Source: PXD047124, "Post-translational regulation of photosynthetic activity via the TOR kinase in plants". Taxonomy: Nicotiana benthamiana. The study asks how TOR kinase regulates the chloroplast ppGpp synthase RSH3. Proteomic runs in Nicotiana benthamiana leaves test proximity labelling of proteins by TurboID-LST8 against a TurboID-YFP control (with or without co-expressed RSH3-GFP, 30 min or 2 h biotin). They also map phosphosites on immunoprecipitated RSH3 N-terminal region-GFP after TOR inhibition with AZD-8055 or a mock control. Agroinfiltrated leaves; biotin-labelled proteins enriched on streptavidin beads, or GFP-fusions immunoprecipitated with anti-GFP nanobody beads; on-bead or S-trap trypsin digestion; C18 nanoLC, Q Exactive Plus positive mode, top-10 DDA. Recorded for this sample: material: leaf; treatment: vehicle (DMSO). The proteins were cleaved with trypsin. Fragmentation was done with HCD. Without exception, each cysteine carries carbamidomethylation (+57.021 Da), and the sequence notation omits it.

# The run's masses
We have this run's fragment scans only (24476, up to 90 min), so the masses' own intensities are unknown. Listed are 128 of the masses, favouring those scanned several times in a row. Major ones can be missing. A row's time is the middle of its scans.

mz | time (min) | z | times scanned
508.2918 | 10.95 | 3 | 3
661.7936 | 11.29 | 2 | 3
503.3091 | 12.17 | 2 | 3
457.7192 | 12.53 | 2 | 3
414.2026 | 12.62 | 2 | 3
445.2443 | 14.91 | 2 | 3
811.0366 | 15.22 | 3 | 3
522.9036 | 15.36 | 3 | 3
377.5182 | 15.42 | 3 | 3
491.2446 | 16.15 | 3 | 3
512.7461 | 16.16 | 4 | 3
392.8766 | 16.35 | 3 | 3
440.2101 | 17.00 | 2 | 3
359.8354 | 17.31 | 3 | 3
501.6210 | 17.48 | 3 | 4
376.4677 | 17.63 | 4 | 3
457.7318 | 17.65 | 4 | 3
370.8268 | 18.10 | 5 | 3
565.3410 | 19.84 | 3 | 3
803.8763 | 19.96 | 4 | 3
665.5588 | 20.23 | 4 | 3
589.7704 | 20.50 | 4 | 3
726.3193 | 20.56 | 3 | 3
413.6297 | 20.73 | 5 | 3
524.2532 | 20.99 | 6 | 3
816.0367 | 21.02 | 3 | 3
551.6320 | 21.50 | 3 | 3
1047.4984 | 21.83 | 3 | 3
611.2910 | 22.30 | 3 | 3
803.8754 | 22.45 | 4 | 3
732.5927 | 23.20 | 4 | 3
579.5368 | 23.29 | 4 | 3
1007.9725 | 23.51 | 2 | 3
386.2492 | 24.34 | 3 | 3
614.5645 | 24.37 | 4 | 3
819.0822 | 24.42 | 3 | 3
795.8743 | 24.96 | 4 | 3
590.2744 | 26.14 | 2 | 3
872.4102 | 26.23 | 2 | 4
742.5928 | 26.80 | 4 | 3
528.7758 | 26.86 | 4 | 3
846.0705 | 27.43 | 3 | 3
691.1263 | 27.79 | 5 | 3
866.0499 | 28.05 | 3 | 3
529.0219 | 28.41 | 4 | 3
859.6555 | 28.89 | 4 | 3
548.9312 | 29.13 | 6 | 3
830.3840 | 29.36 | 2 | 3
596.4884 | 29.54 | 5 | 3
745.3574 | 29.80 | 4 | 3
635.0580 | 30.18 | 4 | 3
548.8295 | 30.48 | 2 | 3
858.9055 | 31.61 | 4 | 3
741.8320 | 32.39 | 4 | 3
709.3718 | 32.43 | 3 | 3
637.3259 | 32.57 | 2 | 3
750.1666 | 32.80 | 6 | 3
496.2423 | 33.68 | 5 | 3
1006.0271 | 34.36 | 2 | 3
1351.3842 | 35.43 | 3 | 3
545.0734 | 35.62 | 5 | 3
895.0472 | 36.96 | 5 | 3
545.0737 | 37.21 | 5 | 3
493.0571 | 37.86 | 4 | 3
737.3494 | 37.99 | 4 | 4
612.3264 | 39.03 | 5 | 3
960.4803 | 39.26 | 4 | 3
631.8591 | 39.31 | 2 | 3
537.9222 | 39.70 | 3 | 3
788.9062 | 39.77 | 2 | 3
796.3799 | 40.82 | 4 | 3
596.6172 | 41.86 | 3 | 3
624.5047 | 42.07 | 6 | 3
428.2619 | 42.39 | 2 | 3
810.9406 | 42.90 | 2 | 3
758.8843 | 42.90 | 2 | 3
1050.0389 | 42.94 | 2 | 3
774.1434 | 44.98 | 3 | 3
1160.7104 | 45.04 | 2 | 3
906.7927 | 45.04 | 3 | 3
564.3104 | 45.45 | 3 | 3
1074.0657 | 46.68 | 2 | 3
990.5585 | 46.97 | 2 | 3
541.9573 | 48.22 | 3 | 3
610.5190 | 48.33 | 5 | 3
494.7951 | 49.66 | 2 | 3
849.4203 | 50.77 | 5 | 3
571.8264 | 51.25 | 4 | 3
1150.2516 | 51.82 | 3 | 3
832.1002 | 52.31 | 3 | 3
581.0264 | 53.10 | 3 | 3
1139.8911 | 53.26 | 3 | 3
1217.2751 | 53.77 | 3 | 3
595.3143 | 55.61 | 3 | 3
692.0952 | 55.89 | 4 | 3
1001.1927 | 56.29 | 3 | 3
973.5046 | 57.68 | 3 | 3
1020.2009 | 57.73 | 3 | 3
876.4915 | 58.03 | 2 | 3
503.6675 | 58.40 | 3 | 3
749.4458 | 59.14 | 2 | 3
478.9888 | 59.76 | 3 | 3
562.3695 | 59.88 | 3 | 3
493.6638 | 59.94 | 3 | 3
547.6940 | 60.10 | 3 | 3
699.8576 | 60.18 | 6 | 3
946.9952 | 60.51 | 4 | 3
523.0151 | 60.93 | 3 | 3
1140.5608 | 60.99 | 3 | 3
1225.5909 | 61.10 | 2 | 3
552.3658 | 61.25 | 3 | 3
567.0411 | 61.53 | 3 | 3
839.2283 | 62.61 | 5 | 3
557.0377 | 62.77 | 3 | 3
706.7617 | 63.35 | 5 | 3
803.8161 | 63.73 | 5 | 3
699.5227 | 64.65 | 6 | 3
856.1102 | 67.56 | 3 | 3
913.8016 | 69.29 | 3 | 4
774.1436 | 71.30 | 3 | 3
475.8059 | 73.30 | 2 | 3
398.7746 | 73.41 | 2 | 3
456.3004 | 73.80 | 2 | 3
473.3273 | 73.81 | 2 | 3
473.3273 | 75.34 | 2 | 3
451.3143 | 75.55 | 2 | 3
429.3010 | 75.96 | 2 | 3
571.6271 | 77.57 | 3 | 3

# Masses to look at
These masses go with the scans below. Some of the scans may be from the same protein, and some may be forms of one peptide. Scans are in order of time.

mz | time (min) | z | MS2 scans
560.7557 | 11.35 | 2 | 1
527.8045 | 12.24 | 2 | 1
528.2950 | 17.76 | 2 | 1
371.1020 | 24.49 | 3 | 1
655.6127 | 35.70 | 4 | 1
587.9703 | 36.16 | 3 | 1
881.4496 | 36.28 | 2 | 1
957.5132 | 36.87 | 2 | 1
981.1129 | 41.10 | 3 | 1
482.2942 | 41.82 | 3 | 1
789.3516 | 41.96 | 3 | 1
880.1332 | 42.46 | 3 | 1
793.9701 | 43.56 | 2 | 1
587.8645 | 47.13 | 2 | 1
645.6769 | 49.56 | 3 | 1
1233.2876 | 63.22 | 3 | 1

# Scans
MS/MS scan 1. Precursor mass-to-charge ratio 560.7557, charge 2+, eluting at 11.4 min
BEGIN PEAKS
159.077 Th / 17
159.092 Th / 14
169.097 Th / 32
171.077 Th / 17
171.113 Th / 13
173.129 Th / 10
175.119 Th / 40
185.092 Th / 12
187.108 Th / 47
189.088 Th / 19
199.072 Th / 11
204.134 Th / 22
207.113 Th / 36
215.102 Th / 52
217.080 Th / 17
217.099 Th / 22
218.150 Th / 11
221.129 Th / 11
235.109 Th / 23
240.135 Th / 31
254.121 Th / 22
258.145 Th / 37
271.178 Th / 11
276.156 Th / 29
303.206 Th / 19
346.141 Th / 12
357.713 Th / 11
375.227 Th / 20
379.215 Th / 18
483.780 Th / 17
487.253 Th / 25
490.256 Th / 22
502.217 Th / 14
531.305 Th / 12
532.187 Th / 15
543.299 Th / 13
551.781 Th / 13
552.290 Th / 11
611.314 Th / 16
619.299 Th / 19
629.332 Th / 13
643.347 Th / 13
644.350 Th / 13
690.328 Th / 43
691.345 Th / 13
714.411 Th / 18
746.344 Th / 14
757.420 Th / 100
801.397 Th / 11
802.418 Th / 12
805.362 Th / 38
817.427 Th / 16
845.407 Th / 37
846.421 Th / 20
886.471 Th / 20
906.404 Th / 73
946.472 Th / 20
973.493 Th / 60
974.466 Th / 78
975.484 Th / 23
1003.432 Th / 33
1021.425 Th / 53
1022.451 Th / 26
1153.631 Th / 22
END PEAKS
Interpretation: VDTDAEDVEK (99%)
Assignments:
906.404 → y8
1021.425 → y9
215.102 → b2
187.108 → a2
690.328 → y6
805.362 → y7
258.145 → y2-18
1003.432 → y9-18
276.156 → y2
490.256 → y4
375.227 → y3
619.299 → y5
502.217 → b5

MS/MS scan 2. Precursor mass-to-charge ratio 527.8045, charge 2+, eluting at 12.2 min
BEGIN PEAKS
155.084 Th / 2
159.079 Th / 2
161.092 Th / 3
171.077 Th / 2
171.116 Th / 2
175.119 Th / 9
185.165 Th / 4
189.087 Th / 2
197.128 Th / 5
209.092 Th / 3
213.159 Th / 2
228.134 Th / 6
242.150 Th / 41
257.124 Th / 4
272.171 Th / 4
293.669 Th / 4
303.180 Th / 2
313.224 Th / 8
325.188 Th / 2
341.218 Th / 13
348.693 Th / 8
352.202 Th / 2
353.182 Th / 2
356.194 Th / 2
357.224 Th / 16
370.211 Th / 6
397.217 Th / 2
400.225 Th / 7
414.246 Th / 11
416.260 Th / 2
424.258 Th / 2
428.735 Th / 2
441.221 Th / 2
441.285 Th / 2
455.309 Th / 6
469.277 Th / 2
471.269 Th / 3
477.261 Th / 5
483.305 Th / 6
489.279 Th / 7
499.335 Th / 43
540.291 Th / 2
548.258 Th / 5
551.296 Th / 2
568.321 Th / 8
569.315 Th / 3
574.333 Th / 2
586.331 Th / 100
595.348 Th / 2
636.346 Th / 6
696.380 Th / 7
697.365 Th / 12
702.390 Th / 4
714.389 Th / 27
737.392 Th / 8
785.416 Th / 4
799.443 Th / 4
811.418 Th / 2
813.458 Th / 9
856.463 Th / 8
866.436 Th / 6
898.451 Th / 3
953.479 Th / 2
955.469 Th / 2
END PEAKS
Interpretation: LQQVPSLNR (80%)
Assignments:
586.331 → y5
242.150 → b2
175.119 → y1
813.458 → y7
568.321 → y5-18
489.279 → y4
228.134 → int(QV)
370.211 → b3
197.128 → int(VP)
257.124 → int(QQ)
293.669 → y5^2+
471.269 → y4-18
441.285 → a4
325.188 → int(QVP)
353.182 → b3-17
356.194 → int(QQV)
352.202 → b3-18
469.277 → b4
Probable co-eluting peptide: TPGPGAQSALR (2+), giving y5 574.333, y7 702.390, y8 799.443, y9 856.463

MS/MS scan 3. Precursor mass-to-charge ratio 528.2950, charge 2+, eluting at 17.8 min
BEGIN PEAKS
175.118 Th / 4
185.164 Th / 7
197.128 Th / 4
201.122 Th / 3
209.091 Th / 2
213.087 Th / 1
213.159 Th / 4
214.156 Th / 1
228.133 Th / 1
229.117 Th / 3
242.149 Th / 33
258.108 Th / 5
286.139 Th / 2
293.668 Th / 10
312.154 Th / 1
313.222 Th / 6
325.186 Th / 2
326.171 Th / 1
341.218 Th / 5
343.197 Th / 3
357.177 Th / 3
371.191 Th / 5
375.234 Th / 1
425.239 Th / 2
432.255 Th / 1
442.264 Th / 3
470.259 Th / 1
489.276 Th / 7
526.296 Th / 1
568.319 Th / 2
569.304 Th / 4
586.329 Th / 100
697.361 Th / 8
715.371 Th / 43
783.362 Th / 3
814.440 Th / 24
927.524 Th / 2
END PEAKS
Interpretation: LQQ(+0.98)VPSLNR (99%)
Assignments:
586.329 → y5
242.149 → b2
814.440 → y7
293.668 → y5^2+
489.276 → y4
371.191 → b3
258.108 → int(QQ(+0.98))
175.118 → y1
197.128 → int(VP)
569.304 → y5-17
229.117 → int(Q(+0.98)V)
442.264 → a4
357.177 → int(QQ(+0.98)V)
201.122 → int(SL)
568.319 → y5-18
326.171 → int(Q(+0.98)VP)
214.156 → a2
470.259 → b4
228.133 → int(LN)

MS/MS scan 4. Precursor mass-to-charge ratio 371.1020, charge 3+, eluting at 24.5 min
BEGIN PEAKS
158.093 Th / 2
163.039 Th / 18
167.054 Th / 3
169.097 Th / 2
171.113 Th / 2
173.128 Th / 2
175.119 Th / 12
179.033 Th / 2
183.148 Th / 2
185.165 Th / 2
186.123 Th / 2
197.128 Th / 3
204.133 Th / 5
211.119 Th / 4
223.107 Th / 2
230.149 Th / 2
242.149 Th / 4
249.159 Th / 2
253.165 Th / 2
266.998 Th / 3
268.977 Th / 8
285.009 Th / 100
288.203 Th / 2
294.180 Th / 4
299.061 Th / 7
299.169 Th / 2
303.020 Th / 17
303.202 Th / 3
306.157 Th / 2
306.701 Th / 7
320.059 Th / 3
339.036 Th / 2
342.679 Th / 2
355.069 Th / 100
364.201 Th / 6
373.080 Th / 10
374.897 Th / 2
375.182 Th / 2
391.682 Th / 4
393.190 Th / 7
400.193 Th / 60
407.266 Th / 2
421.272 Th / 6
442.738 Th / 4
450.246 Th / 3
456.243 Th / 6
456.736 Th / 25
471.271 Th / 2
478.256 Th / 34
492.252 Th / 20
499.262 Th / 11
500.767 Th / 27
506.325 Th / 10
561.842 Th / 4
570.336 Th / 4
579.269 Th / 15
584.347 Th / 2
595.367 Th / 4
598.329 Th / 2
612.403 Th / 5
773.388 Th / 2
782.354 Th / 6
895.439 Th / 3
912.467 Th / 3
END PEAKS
Interpretation: no reliable match

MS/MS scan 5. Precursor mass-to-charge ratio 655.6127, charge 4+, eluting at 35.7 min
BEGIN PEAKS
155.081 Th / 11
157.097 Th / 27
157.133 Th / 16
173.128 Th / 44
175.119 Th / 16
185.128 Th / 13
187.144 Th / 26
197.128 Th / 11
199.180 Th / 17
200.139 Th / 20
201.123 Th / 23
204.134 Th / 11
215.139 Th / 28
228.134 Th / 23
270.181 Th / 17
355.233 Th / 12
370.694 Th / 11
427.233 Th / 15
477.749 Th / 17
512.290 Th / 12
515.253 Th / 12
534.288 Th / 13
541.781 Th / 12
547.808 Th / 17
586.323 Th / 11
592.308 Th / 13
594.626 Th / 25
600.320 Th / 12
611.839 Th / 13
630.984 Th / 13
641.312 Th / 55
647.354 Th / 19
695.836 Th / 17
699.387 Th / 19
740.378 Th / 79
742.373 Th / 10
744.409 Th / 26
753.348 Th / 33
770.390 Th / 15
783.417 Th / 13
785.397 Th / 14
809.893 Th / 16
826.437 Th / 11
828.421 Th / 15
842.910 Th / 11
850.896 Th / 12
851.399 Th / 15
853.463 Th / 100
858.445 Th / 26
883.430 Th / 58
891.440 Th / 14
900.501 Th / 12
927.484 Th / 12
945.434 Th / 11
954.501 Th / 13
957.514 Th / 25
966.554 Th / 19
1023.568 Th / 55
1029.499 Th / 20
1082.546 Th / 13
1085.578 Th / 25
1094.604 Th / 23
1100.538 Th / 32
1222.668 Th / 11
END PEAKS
Interpretation: GVLTAEDARIAVQAGAAGIIVSNHGAR picked at isotope +2 (45%) or GVLTAEDARLAVQAGAAGIIVSNHGAR picked at isotope +2 (45%)
The sequence fits with Ile and with Leu.
Assignments, assuming the first:
853.463 → y8
740.378 → y7
1023.568 → y10
641.312 → y6
157.097 → b2
1094.604 → y11
647.354 → y14^2+
966.554 → y9
547.808 → y11^2+
270.181 → b3
175.119 → y1
427.233 → y8^2+
611.839 → y13^2+
783.417 → y24^3+
355.233 → int(AGII)
512.290 → y10^2+
370.694 → y7^2+
1222.668 → y13
826.437 → b18^2+

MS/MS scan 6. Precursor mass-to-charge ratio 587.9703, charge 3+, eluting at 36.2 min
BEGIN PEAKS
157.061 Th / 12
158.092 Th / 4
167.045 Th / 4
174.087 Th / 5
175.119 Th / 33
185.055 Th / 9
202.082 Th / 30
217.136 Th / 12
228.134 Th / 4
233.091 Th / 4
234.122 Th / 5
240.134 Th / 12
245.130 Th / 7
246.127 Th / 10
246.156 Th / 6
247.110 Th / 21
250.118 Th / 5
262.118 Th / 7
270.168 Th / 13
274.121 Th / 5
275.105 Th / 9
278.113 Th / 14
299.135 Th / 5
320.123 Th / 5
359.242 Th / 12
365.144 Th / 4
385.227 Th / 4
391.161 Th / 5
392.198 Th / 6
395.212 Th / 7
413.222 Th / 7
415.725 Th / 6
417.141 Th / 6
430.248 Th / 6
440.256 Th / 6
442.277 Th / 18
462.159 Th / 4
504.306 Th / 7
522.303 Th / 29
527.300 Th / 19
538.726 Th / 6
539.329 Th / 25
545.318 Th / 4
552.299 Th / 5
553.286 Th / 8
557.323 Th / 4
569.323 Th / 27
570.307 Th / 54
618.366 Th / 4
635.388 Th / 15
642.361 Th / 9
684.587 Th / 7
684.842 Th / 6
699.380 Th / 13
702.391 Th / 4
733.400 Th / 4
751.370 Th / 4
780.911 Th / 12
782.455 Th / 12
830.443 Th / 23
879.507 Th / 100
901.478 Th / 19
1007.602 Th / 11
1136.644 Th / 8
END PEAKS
Interpretation: SNYNFEKPFLYLAR (99%)
Assignments:
879.507 → y7
175.119 → y1
202.082 → b2
522.303 → y4
635.388 → y5
278.113 → int(NY)
699.380 → y11^2+
780.911 → y12^2+
782.455 → y6
359.242 → y3
1007.602 → y8
642.361 → y10^2+
185.055 → b2-17
1136.644 → y9
504.306 → y8^2+
245.130 → int(PF)
262.118 → int(NF)
246.156 → y2
440.256 → y7^2+
234.122 → int(NF-28)
174.087 → a2
391.161 → int(NFE)
250.118 → int(NY-28)
158.092 → y1-17
618.366 → y5-17
462.159 → b4-17
365.144 → b3

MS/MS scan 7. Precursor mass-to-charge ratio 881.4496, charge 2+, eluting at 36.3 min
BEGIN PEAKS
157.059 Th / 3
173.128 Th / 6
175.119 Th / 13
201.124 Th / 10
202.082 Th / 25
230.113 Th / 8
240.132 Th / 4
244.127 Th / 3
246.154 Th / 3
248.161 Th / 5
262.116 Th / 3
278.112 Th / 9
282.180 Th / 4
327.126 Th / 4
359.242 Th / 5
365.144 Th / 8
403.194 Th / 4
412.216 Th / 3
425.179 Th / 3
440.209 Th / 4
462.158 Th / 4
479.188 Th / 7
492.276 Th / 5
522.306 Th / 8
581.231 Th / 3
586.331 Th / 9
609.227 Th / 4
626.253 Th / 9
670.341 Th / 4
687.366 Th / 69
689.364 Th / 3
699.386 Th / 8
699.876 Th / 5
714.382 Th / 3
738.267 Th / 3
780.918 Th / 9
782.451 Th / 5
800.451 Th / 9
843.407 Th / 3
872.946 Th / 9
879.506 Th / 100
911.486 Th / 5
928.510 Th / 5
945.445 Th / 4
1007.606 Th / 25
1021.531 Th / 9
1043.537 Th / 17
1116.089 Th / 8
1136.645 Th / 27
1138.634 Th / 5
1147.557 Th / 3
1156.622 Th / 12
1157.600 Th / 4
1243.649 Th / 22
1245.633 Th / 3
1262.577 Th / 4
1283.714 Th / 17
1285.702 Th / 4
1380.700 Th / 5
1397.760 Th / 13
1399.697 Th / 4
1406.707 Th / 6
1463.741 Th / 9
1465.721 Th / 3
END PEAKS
Same neutral mass as scan 6, in a different charge state and at about the same time. The peaks in common include scan 6's y3, y4, y6, y7, y8, y9, y11^2+ and y12^2+.
Interpretation: SNYNFEKPFLYLAR (99%)
Assignments:
879.506 → y7
1136.645 → y9
1007.606 → y8
202.082 → b2
1283.714 → y10
175.119 → y1
1397.760 → y11
780.918 → y12^2+
626.253 → b5
278.112 → int(NY)
872.946 → prec-17^2+
365.144 → b3
699.386 → y11^2+
522.306 → y4
479.188 → b4
782.451 → y6
359.242 → y3
609.227 → b5-17
462.158 → b4-17
738.267 → b6-17
262.116 → int(NF)
425.179 → int(YNF)
246.154 → y2

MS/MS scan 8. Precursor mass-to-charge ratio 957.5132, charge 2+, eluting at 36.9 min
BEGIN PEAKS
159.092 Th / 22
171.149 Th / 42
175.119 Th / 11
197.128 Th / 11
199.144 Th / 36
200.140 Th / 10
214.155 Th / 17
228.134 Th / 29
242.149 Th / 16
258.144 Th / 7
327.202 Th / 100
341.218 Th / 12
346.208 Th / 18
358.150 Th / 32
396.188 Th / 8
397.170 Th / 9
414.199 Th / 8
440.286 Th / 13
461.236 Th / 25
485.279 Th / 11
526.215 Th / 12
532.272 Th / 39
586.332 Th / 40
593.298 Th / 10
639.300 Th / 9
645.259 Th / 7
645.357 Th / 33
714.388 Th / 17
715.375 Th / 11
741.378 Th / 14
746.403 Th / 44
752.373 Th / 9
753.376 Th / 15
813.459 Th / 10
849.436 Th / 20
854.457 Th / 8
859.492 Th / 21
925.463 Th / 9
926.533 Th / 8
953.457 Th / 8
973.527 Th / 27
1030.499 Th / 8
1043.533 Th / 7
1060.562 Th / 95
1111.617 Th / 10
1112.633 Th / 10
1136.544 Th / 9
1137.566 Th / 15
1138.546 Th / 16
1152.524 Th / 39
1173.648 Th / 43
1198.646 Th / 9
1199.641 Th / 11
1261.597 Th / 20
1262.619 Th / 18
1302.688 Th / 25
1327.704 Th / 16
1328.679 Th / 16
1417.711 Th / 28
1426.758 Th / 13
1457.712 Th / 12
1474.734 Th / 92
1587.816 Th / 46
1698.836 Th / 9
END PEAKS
Interpretation: VVQLGDEISNLTLADAQK (99%)
Assignments:
327.202 → b3
1060.562 → y10
1474.734 → y14
1587.816 → y15
746.403 → y7
1173.648 → y11
171.149 → a2
532.272 → y5
199.144 → b2
645.357 → y6
228.134 → int(VQ)
1417.711 → y13
973.527 → y9
461.236 → y4
1302.688 → y12
859.492 → y8
849.436 → y16-18^2+
346.208 → y3
214.155 → int(QL-28)
242.149 → int(QL)
741.378 → b7
440.286 → b4
341.218 → int(VQL)
1457.712 → y14-17
200.140 → int(VQ-28)
414.199 → int(QLGD)
854.457 → b8
258.144 → y2-17
1043.533 → y10-17

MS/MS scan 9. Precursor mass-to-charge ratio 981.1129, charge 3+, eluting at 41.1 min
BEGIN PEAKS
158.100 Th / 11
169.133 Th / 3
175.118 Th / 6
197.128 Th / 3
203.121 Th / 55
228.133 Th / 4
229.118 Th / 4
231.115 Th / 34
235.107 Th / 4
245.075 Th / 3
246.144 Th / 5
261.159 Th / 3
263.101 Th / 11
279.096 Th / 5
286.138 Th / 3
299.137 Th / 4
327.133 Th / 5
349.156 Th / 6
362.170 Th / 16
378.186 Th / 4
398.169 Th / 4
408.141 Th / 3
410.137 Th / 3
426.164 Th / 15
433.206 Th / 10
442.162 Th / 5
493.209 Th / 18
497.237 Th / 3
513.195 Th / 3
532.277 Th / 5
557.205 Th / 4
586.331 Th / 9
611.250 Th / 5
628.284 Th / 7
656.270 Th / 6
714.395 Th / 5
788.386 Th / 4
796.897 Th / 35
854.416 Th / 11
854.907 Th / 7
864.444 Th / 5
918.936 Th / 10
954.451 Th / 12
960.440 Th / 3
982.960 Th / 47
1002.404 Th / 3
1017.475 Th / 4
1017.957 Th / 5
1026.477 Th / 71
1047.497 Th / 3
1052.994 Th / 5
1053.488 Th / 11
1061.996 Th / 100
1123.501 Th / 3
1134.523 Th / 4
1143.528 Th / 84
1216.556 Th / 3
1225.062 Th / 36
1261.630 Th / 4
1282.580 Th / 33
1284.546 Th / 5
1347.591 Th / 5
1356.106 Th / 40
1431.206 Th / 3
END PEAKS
Interpretation: MVFDYYASGAEDQWTLAENRNAFSR (99%)
Assignments:
1061.996 → y19^2+
1143.528 → y20^2+
1026.477 → y18^2+
203.121 → a2
982.960 → y17^2+
1356.106 → y23^2+
1225.062 → y21^2+
796.897 → y13^2+
231.115 → b2
1282.580 → y22^2+
493.209 → b4
362.170 → int(VFD)
426.164 → int(FDY)
954.451 → y16^2+
263.101 → int(FD)
854.416 → y14^2+
1053.488 → y19-17^2+
918.936 → y15^2+
175.118 → y1
656.270 → b5
1017.957 → y18-17^2+
279.096 → int(DY)
1052.994 → y19-18^2+
1347.591 → y23-17^2+
864.444 → y7
442.162 → int(DYY)
327.133 → int(YY)
378.186 → b3
788.386 → y13-17^2+
1017.475 → y18-18^2+
1134.523 → y20-18^2+
235.107 → int(YA)
299.137 → int(YY-28)
398.169 → int(YYA)
1261.630 → y11-17
1216.556 → y21-17^2+
1047.497 → y9-17
245.075 → int(ED)
513.195 → int(DYYA)

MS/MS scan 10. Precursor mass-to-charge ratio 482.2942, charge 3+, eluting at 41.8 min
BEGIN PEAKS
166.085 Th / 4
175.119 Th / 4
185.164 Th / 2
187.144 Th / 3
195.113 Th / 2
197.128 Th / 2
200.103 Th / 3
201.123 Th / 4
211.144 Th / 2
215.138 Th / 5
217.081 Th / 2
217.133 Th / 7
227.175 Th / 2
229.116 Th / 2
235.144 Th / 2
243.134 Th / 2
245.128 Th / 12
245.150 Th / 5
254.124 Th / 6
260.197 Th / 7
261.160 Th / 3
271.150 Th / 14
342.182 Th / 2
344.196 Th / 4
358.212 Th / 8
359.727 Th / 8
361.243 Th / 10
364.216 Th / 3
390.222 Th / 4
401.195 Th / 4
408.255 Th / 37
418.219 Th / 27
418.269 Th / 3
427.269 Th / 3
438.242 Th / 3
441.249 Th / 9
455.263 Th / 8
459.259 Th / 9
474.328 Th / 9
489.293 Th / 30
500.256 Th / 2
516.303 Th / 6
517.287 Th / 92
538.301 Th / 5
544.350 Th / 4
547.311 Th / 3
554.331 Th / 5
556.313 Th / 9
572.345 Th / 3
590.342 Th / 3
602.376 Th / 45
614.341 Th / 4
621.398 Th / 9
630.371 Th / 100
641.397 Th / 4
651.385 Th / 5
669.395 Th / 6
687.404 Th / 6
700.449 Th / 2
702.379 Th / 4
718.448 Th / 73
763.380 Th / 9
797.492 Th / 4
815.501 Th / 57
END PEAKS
Interpretation: NRFVLPPFLTLK (99%)
Assignments:
630.371 → b5
517.287 → b4
718.448 → y6
815.501 → y7
602.376 → a5
408.255 → y7^2+
489.293 → a4
418.219 → b3
271.150 → b2
245.128 → int(PF)
361.243 → y3
459.259 → int(PFLT)
621.398 → y5
556.313 → int(PPFLT)
474.328 → y4
358.212 → int(PFL)
359.727 → y6^2+
455.263 → int(LPPF)
217.133 → int(PF-28)
260.197 → y2
669.395 → int(PPFLTL)
254.124 → b2-17
215.138 → int(LT)
797.492 → y7-18
390.222 → a3
401.195 → b3-17
572.345 → int(PFLTL)
187.144 → int(LT-28)
364.216 → b6^2+
261.160 → int(FL)
342.182 → int(PPF)
195.113 → int(PP)
197.128 → int(LT-18)
211.144 → int(LP)
500.256 → b4-17

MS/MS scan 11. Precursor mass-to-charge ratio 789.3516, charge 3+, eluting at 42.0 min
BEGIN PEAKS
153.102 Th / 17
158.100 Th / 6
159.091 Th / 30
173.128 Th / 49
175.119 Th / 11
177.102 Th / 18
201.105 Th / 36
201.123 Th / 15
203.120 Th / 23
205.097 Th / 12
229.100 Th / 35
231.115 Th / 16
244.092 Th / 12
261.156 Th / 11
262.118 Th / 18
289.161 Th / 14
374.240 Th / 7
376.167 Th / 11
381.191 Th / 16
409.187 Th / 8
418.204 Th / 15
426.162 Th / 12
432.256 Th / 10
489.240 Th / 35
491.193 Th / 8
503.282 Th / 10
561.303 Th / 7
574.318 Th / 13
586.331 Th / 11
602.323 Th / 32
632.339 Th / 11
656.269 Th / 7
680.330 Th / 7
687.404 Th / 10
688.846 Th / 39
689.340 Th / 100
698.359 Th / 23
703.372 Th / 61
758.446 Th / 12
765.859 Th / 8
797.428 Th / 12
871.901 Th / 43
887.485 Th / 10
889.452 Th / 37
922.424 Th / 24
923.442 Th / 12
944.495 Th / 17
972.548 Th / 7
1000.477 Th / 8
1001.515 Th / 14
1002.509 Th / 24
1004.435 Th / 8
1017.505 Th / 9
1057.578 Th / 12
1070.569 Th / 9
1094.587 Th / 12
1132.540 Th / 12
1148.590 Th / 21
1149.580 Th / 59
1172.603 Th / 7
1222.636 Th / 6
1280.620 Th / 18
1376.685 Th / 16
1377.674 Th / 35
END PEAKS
Against scan 9, this peptide measures about 575.28 Da lighter. The peaks in common include scan 9's b2, b5 and y1. Moved by the same mass: scan 9's y7 to 289.161 (y2 here).
Interpretation: MVFDYYASGAEDQWTLAENR (99%)
Assignments:
703.372 → y6
889.452 → y7
489.240 → y4
602.323 → y5
159.091 → immonium W
203.120 → a2
231.115 → b2
418.204 → y3
289.161 → y2
426.162 → int(FDY)
1132.540 → y9
175.119 → y1
1017.505 → y8
1000.477 → y8-17
656.269 → b5

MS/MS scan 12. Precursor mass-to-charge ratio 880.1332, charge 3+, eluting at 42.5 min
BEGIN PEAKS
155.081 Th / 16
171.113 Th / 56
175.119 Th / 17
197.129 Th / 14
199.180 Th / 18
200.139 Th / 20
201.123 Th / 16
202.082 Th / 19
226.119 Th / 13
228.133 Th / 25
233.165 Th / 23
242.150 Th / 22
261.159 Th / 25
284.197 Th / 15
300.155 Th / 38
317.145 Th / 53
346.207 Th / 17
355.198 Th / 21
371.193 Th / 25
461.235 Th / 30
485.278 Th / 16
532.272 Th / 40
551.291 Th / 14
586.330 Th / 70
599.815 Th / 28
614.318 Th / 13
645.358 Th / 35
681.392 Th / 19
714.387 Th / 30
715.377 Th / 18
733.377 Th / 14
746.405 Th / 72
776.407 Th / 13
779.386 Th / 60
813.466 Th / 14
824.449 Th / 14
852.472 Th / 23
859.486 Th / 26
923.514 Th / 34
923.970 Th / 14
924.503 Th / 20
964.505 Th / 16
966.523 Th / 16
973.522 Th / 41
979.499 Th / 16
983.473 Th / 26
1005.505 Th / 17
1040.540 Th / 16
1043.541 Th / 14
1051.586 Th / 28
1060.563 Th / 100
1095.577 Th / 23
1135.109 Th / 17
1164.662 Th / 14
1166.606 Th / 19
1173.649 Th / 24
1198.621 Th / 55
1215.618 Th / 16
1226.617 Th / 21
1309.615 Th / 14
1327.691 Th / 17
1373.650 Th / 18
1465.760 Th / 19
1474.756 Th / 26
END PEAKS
Compared with scan 8, this peptide measures about 724.37 Da heavier. Recurring here: that scan's y5, y6, y7, y8, y9, y10, y11 and y14. Shifted by that mass: scan 8's b2 to 923.514 (b9 here), b3 to 1051.586 (b10 here), b4 to 1164.662 (b11 here), b7 to 1465.760 (b14 here).
Interpretation: AVEAPEKVVQLGDEISNLTLADAQK (99%)
Assignments:
1060.563 → y10
746.405 → y7
171.113 → b2
973.522 → y9
532.272 → y5
300.155 → b3
645.358 → y6
923.514 → b9
461.235 → y4
1051.586 → b10
859.486 → y8
1474.756 → y14
228.133 → int(VQ)
371.193 → b4
1173.649 → y11
242.150 → int(QL)
355.198 → int(PEK)
200.139 → int(VQ-28)
202.082 → int(SN)
681.392 → int(PEKVVQ)
1465.760 → b14
346.207 → y3
201.123 → int(IS)
824.449 → b8
1043.541 → y10-17
733.377 → b14^2+
1164.662 → b11

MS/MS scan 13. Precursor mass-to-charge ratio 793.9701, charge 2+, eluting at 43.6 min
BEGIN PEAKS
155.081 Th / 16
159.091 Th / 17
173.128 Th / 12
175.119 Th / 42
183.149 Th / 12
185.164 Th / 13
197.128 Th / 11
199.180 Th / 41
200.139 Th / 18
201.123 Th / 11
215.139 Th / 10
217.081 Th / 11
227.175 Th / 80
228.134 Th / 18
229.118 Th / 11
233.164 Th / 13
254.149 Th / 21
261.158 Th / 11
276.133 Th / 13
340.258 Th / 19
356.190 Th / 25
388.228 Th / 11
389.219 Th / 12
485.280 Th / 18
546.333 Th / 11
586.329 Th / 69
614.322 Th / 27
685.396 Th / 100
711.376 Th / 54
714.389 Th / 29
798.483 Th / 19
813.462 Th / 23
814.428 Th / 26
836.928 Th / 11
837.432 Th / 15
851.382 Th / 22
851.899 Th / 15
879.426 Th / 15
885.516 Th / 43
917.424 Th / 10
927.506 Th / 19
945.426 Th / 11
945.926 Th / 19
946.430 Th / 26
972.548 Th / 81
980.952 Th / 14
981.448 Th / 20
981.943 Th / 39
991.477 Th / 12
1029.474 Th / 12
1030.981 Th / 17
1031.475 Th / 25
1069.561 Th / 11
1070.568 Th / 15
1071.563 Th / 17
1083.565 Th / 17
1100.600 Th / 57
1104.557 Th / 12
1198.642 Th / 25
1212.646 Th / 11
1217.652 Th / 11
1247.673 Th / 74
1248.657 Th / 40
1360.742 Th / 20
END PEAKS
Interpretation: LLIFQSSLPSLGVGR (99%)
Assignments:
685.396 → y7
972.548 → y10
227.175 → b2
1247.673 → y12
1100.600 → y11
885.516 → y9
175.119 → y1
199.180 → a2
1360.742 → y13
798.483 → y8
340.258 → b3
1083.565 → y11-17
389.219 → int(IFQ)
388.228 → y4

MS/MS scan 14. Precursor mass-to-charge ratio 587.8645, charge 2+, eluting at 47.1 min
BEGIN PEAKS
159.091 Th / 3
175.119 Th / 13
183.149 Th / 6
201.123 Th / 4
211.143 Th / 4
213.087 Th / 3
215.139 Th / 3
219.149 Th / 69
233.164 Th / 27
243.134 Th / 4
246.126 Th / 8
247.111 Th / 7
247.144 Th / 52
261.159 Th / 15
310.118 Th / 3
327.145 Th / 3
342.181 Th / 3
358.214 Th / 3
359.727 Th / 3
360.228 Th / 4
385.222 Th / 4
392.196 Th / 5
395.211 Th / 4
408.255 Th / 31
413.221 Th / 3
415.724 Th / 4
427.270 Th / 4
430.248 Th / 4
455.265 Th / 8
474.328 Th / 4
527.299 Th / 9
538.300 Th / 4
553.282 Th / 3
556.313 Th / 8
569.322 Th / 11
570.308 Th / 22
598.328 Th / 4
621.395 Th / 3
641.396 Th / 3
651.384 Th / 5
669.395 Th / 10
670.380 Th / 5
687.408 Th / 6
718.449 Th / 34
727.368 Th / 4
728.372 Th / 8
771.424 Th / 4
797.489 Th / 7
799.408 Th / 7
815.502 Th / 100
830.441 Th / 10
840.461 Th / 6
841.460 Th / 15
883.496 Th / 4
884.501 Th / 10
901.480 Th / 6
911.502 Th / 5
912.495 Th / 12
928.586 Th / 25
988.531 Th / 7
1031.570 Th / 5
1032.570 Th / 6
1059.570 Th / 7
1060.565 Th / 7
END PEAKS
Relative to scan 10, the neutral mass is about 270.15 Da lighter. Shared peaks include that scan's y4, y5, y6, y6^2+, y7 and y7^2+. Moved by the same mass: scan 10's b4 to 247.144 (b2 here), b5 to 360.228 (b3 here).
Interpretation: FVLPPFLTLK (99%)
Assignments:
815.502 → y7
219.149 → a2
247.144 → b2
718.449 → y6
408.255 → y7^2+
233.164 → int(FL-28)
928.586 → y8
261.159 → int(FL)
669.395 → int(PPFLTL)
455.265 → int(LPPF)
556.313 → int(PPFLT)
797.489 → y7-18
183.149 → int(LP-28)
360.228 → b3
211.143 → int(LP)
474.328 → y4
215.139 → int(LT)
359.727 → y6^2+
621.395 → y5
358.214 → int(PFL)
342.181 → int(PPF)

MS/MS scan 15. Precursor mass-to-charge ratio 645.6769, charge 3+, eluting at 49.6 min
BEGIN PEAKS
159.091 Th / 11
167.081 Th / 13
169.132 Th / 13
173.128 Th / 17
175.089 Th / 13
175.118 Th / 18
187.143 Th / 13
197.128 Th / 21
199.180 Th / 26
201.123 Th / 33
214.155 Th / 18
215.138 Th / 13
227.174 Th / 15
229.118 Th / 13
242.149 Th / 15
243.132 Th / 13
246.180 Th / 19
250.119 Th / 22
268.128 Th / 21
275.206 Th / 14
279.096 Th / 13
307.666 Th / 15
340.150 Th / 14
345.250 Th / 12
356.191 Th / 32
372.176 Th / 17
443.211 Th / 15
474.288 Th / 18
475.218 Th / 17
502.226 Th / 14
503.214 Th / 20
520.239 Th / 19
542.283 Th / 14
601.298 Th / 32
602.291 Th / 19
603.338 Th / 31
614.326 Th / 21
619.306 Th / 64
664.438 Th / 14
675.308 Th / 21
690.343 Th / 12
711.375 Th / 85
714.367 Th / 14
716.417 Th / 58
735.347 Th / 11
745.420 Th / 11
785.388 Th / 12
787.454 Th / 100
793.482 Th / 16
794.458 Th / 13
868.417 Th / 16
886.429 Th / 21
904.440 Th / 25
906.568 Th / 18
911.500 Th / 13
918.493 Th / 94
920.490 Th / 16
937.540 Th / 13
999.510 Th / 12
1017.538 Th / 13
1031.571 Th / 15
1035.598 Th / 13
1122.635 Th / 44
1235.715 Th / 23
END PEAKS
Interpretation: QLDYVPSTIMALEEVVK (99%)
Assignments:
787.454 → y7
918.493 → y8
619.306 → b5
716.417 → y6
201.123 → int(LD-28)
601.298 → b5-18
603.338 → y5
904.440 → b8
886.429 → b8-18
197.128 → int(VP)
503.214 → b4-17
520.239 → b4
246.180 → y2
474.288 → y4
214.155 → a2
372.176 → int(LEE)
475.218 → int(DYVP)
173.128 → y3^2+
1031.571 → y9
242.149 → b2
443.211 → int(ALEE)
340.150 → b3-17
502.226 → b4-18
169.132 → int(VP-28)
215.138 → int(TI)
243.132 → int(LE)
187.143 → int(TI-28)
229.118 → int(LD)
279.096 → int(DY)
999.510 → b9-18
785.388 → b7-18
345.250 → y3

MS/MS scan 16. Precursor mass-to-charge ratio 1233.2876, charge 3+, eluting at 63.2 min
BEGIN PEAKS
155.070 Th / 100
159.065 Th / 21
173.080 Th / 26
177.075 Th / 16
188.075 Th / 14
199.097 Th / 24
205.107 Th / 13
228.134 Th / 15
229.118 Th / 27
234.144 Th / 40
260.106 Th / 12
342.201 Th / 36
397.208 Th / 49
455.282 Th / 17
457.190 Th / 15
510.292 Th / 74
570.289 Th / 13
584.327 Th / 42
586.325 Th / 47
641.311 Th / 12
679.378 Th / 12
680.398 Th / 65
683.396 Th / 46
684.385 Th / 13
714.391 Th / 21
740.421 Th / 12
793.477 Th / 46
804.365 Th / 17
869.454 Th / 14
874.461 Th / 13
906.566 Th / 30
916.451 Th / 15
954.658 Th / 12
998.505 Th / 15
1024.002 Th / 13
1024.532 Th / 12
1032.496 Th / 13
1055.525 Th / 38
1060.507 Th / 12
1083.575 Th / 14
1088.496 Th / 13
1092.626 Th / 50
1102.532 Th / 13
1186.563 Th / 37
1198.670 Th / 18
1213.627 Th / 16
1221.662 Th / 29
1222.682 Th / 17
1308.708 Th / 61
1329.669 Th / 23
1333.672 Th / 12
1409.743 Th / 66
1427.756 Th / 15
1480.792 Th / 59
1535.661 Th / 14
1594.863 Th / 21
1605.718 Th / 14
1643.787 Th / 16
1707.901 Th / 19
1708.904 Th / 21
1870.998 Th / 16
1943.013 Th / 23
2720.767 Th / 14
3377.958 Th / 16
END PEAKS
Interpretation: VEILEVGEEGMPTEELAYNLATSEGEILGLLYSK picked at isotope +1 (95%)
Assignments:
510.292 → y4
1409.743 → y13
680.398 → y6
1308.708 → y12
1480.792 → y14
1092.626 → y10
397.208 → y3
793.477 → y7
683.396 → b6
584.327 → b5
234.144 → y2
1055.525 → b10
1186.563 → b11
342.201 → b3
906.566 → y8
1221.662 → y11
229.118 → b2
1708.904 → y16 isotope
1707.901 → y16
455.282 → b4
1870.998 → y17
998.505 → b9
228.134 → int(NL)
457.190 → int(PTEE)
869.454 → b8
1083.575 → y20-18^2+
641.311 → int(PTEELA)
740.421 → b7

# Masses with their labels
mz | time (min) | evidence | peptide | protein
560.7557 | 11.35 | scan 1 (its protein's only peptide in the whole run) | VDTDAEDVEK | Heterogeneous nuclear ribonucleoprotein R (A0A1U7YM09) (rests on one peptide)
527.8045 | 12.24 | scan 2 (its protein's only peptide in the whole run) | LQQVPSLNR (uncertain) | Uncharacterized protein LOC104218397 isoform X1 (A0A1U7VLF0), if the peptide is right (rests on one peptide)
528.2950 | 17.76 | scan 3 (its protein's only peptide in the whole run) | LQQ(+0.98)VPSLNR | Uncharacterized protein LOC104218397 isoform X1 (A0A1U7VLF0) (rests on one peptide)
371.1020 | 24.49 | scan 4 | unassigned | -
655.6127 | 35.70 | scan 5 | GVLTAEDARIAVQAGAAGIIVSNHGAR picked at isotope +2 (I or L uncertain) | (S)-2-hydroxy-acid oxidase (A0A1U7YAR6)
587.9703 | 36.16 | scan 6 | SNYNFEKPFLYLAR | RAN-A1 (or a close relative)
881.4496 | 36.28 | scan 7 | SNYNFEKPFLYLAR | RAN-A1 (or a close relative)
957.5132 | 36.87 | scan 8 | VVQLGDEISNLTLADAQK | Large ribosomal subunit protein bL12c (P36688) (or a close relative)
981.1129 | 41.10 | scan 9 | MVFDYYASGAEDQWTLAENRNAFSR | (S)-2-hydroxy-acid oxidase (A0A1U7YAR6)
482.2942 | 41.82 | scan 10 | NRFVLPPFLTLK | (S)-2-hydroxy-acid oxidase (A0A1U7YAR6)
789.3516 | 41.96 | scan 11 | MVFDYYASGAEDQWTLAENR | (S)-2-hydroxy-acid oxidase (A0A1U7YAR6)
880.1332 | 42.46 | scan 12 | AVEAPEKVVQLGDEISNLTLADAQK | Large ribosomal subunit protein bL12c (P36688) (or a close relative)
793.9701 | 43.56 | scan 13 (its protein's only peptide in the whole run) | LLIFQSSLPSLGVGR | Protein transport protein Sec24-like At3g07100 (A0A1U7XNG1) (rests on one peptide)
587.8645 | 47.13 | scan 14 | FVLPPFLTLK | (S)-2-hydroxy-acid oxidase (A0A1U7YAR6)
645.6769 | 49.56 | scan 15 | QLDYVPSTIMALEEVVK | (S)-2-hydroxy-acid oxidase (A0A1U7YAR6)
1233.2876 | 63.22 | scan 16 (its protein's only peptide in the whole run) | VEILEVGEEGMPTEELAYNLATSEGEILGLLYSK picked at isotope +1 | Translation initiation factor IF-2, chloroplastic (A0A1U7XF93) (rests on one peptide)

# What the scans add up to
- Scans 5, 9, 10, 11, 14 and 15: 6 peptides of (S)-2-hydroxy-acid oxidase (LOC104245167, A0A1U7YAR6, Nicotiana sylvestris). These scans cover residues 21-45, 171-182 and 232-275 of its 371 residues.
- Scans 8 and 12: 2 peptides of Large ribosomal subunit protein bL12c (P36688, Nicotiana sylvestris). These scans cover residues 54-78 of its 186 residues. Each could also come from a close relative.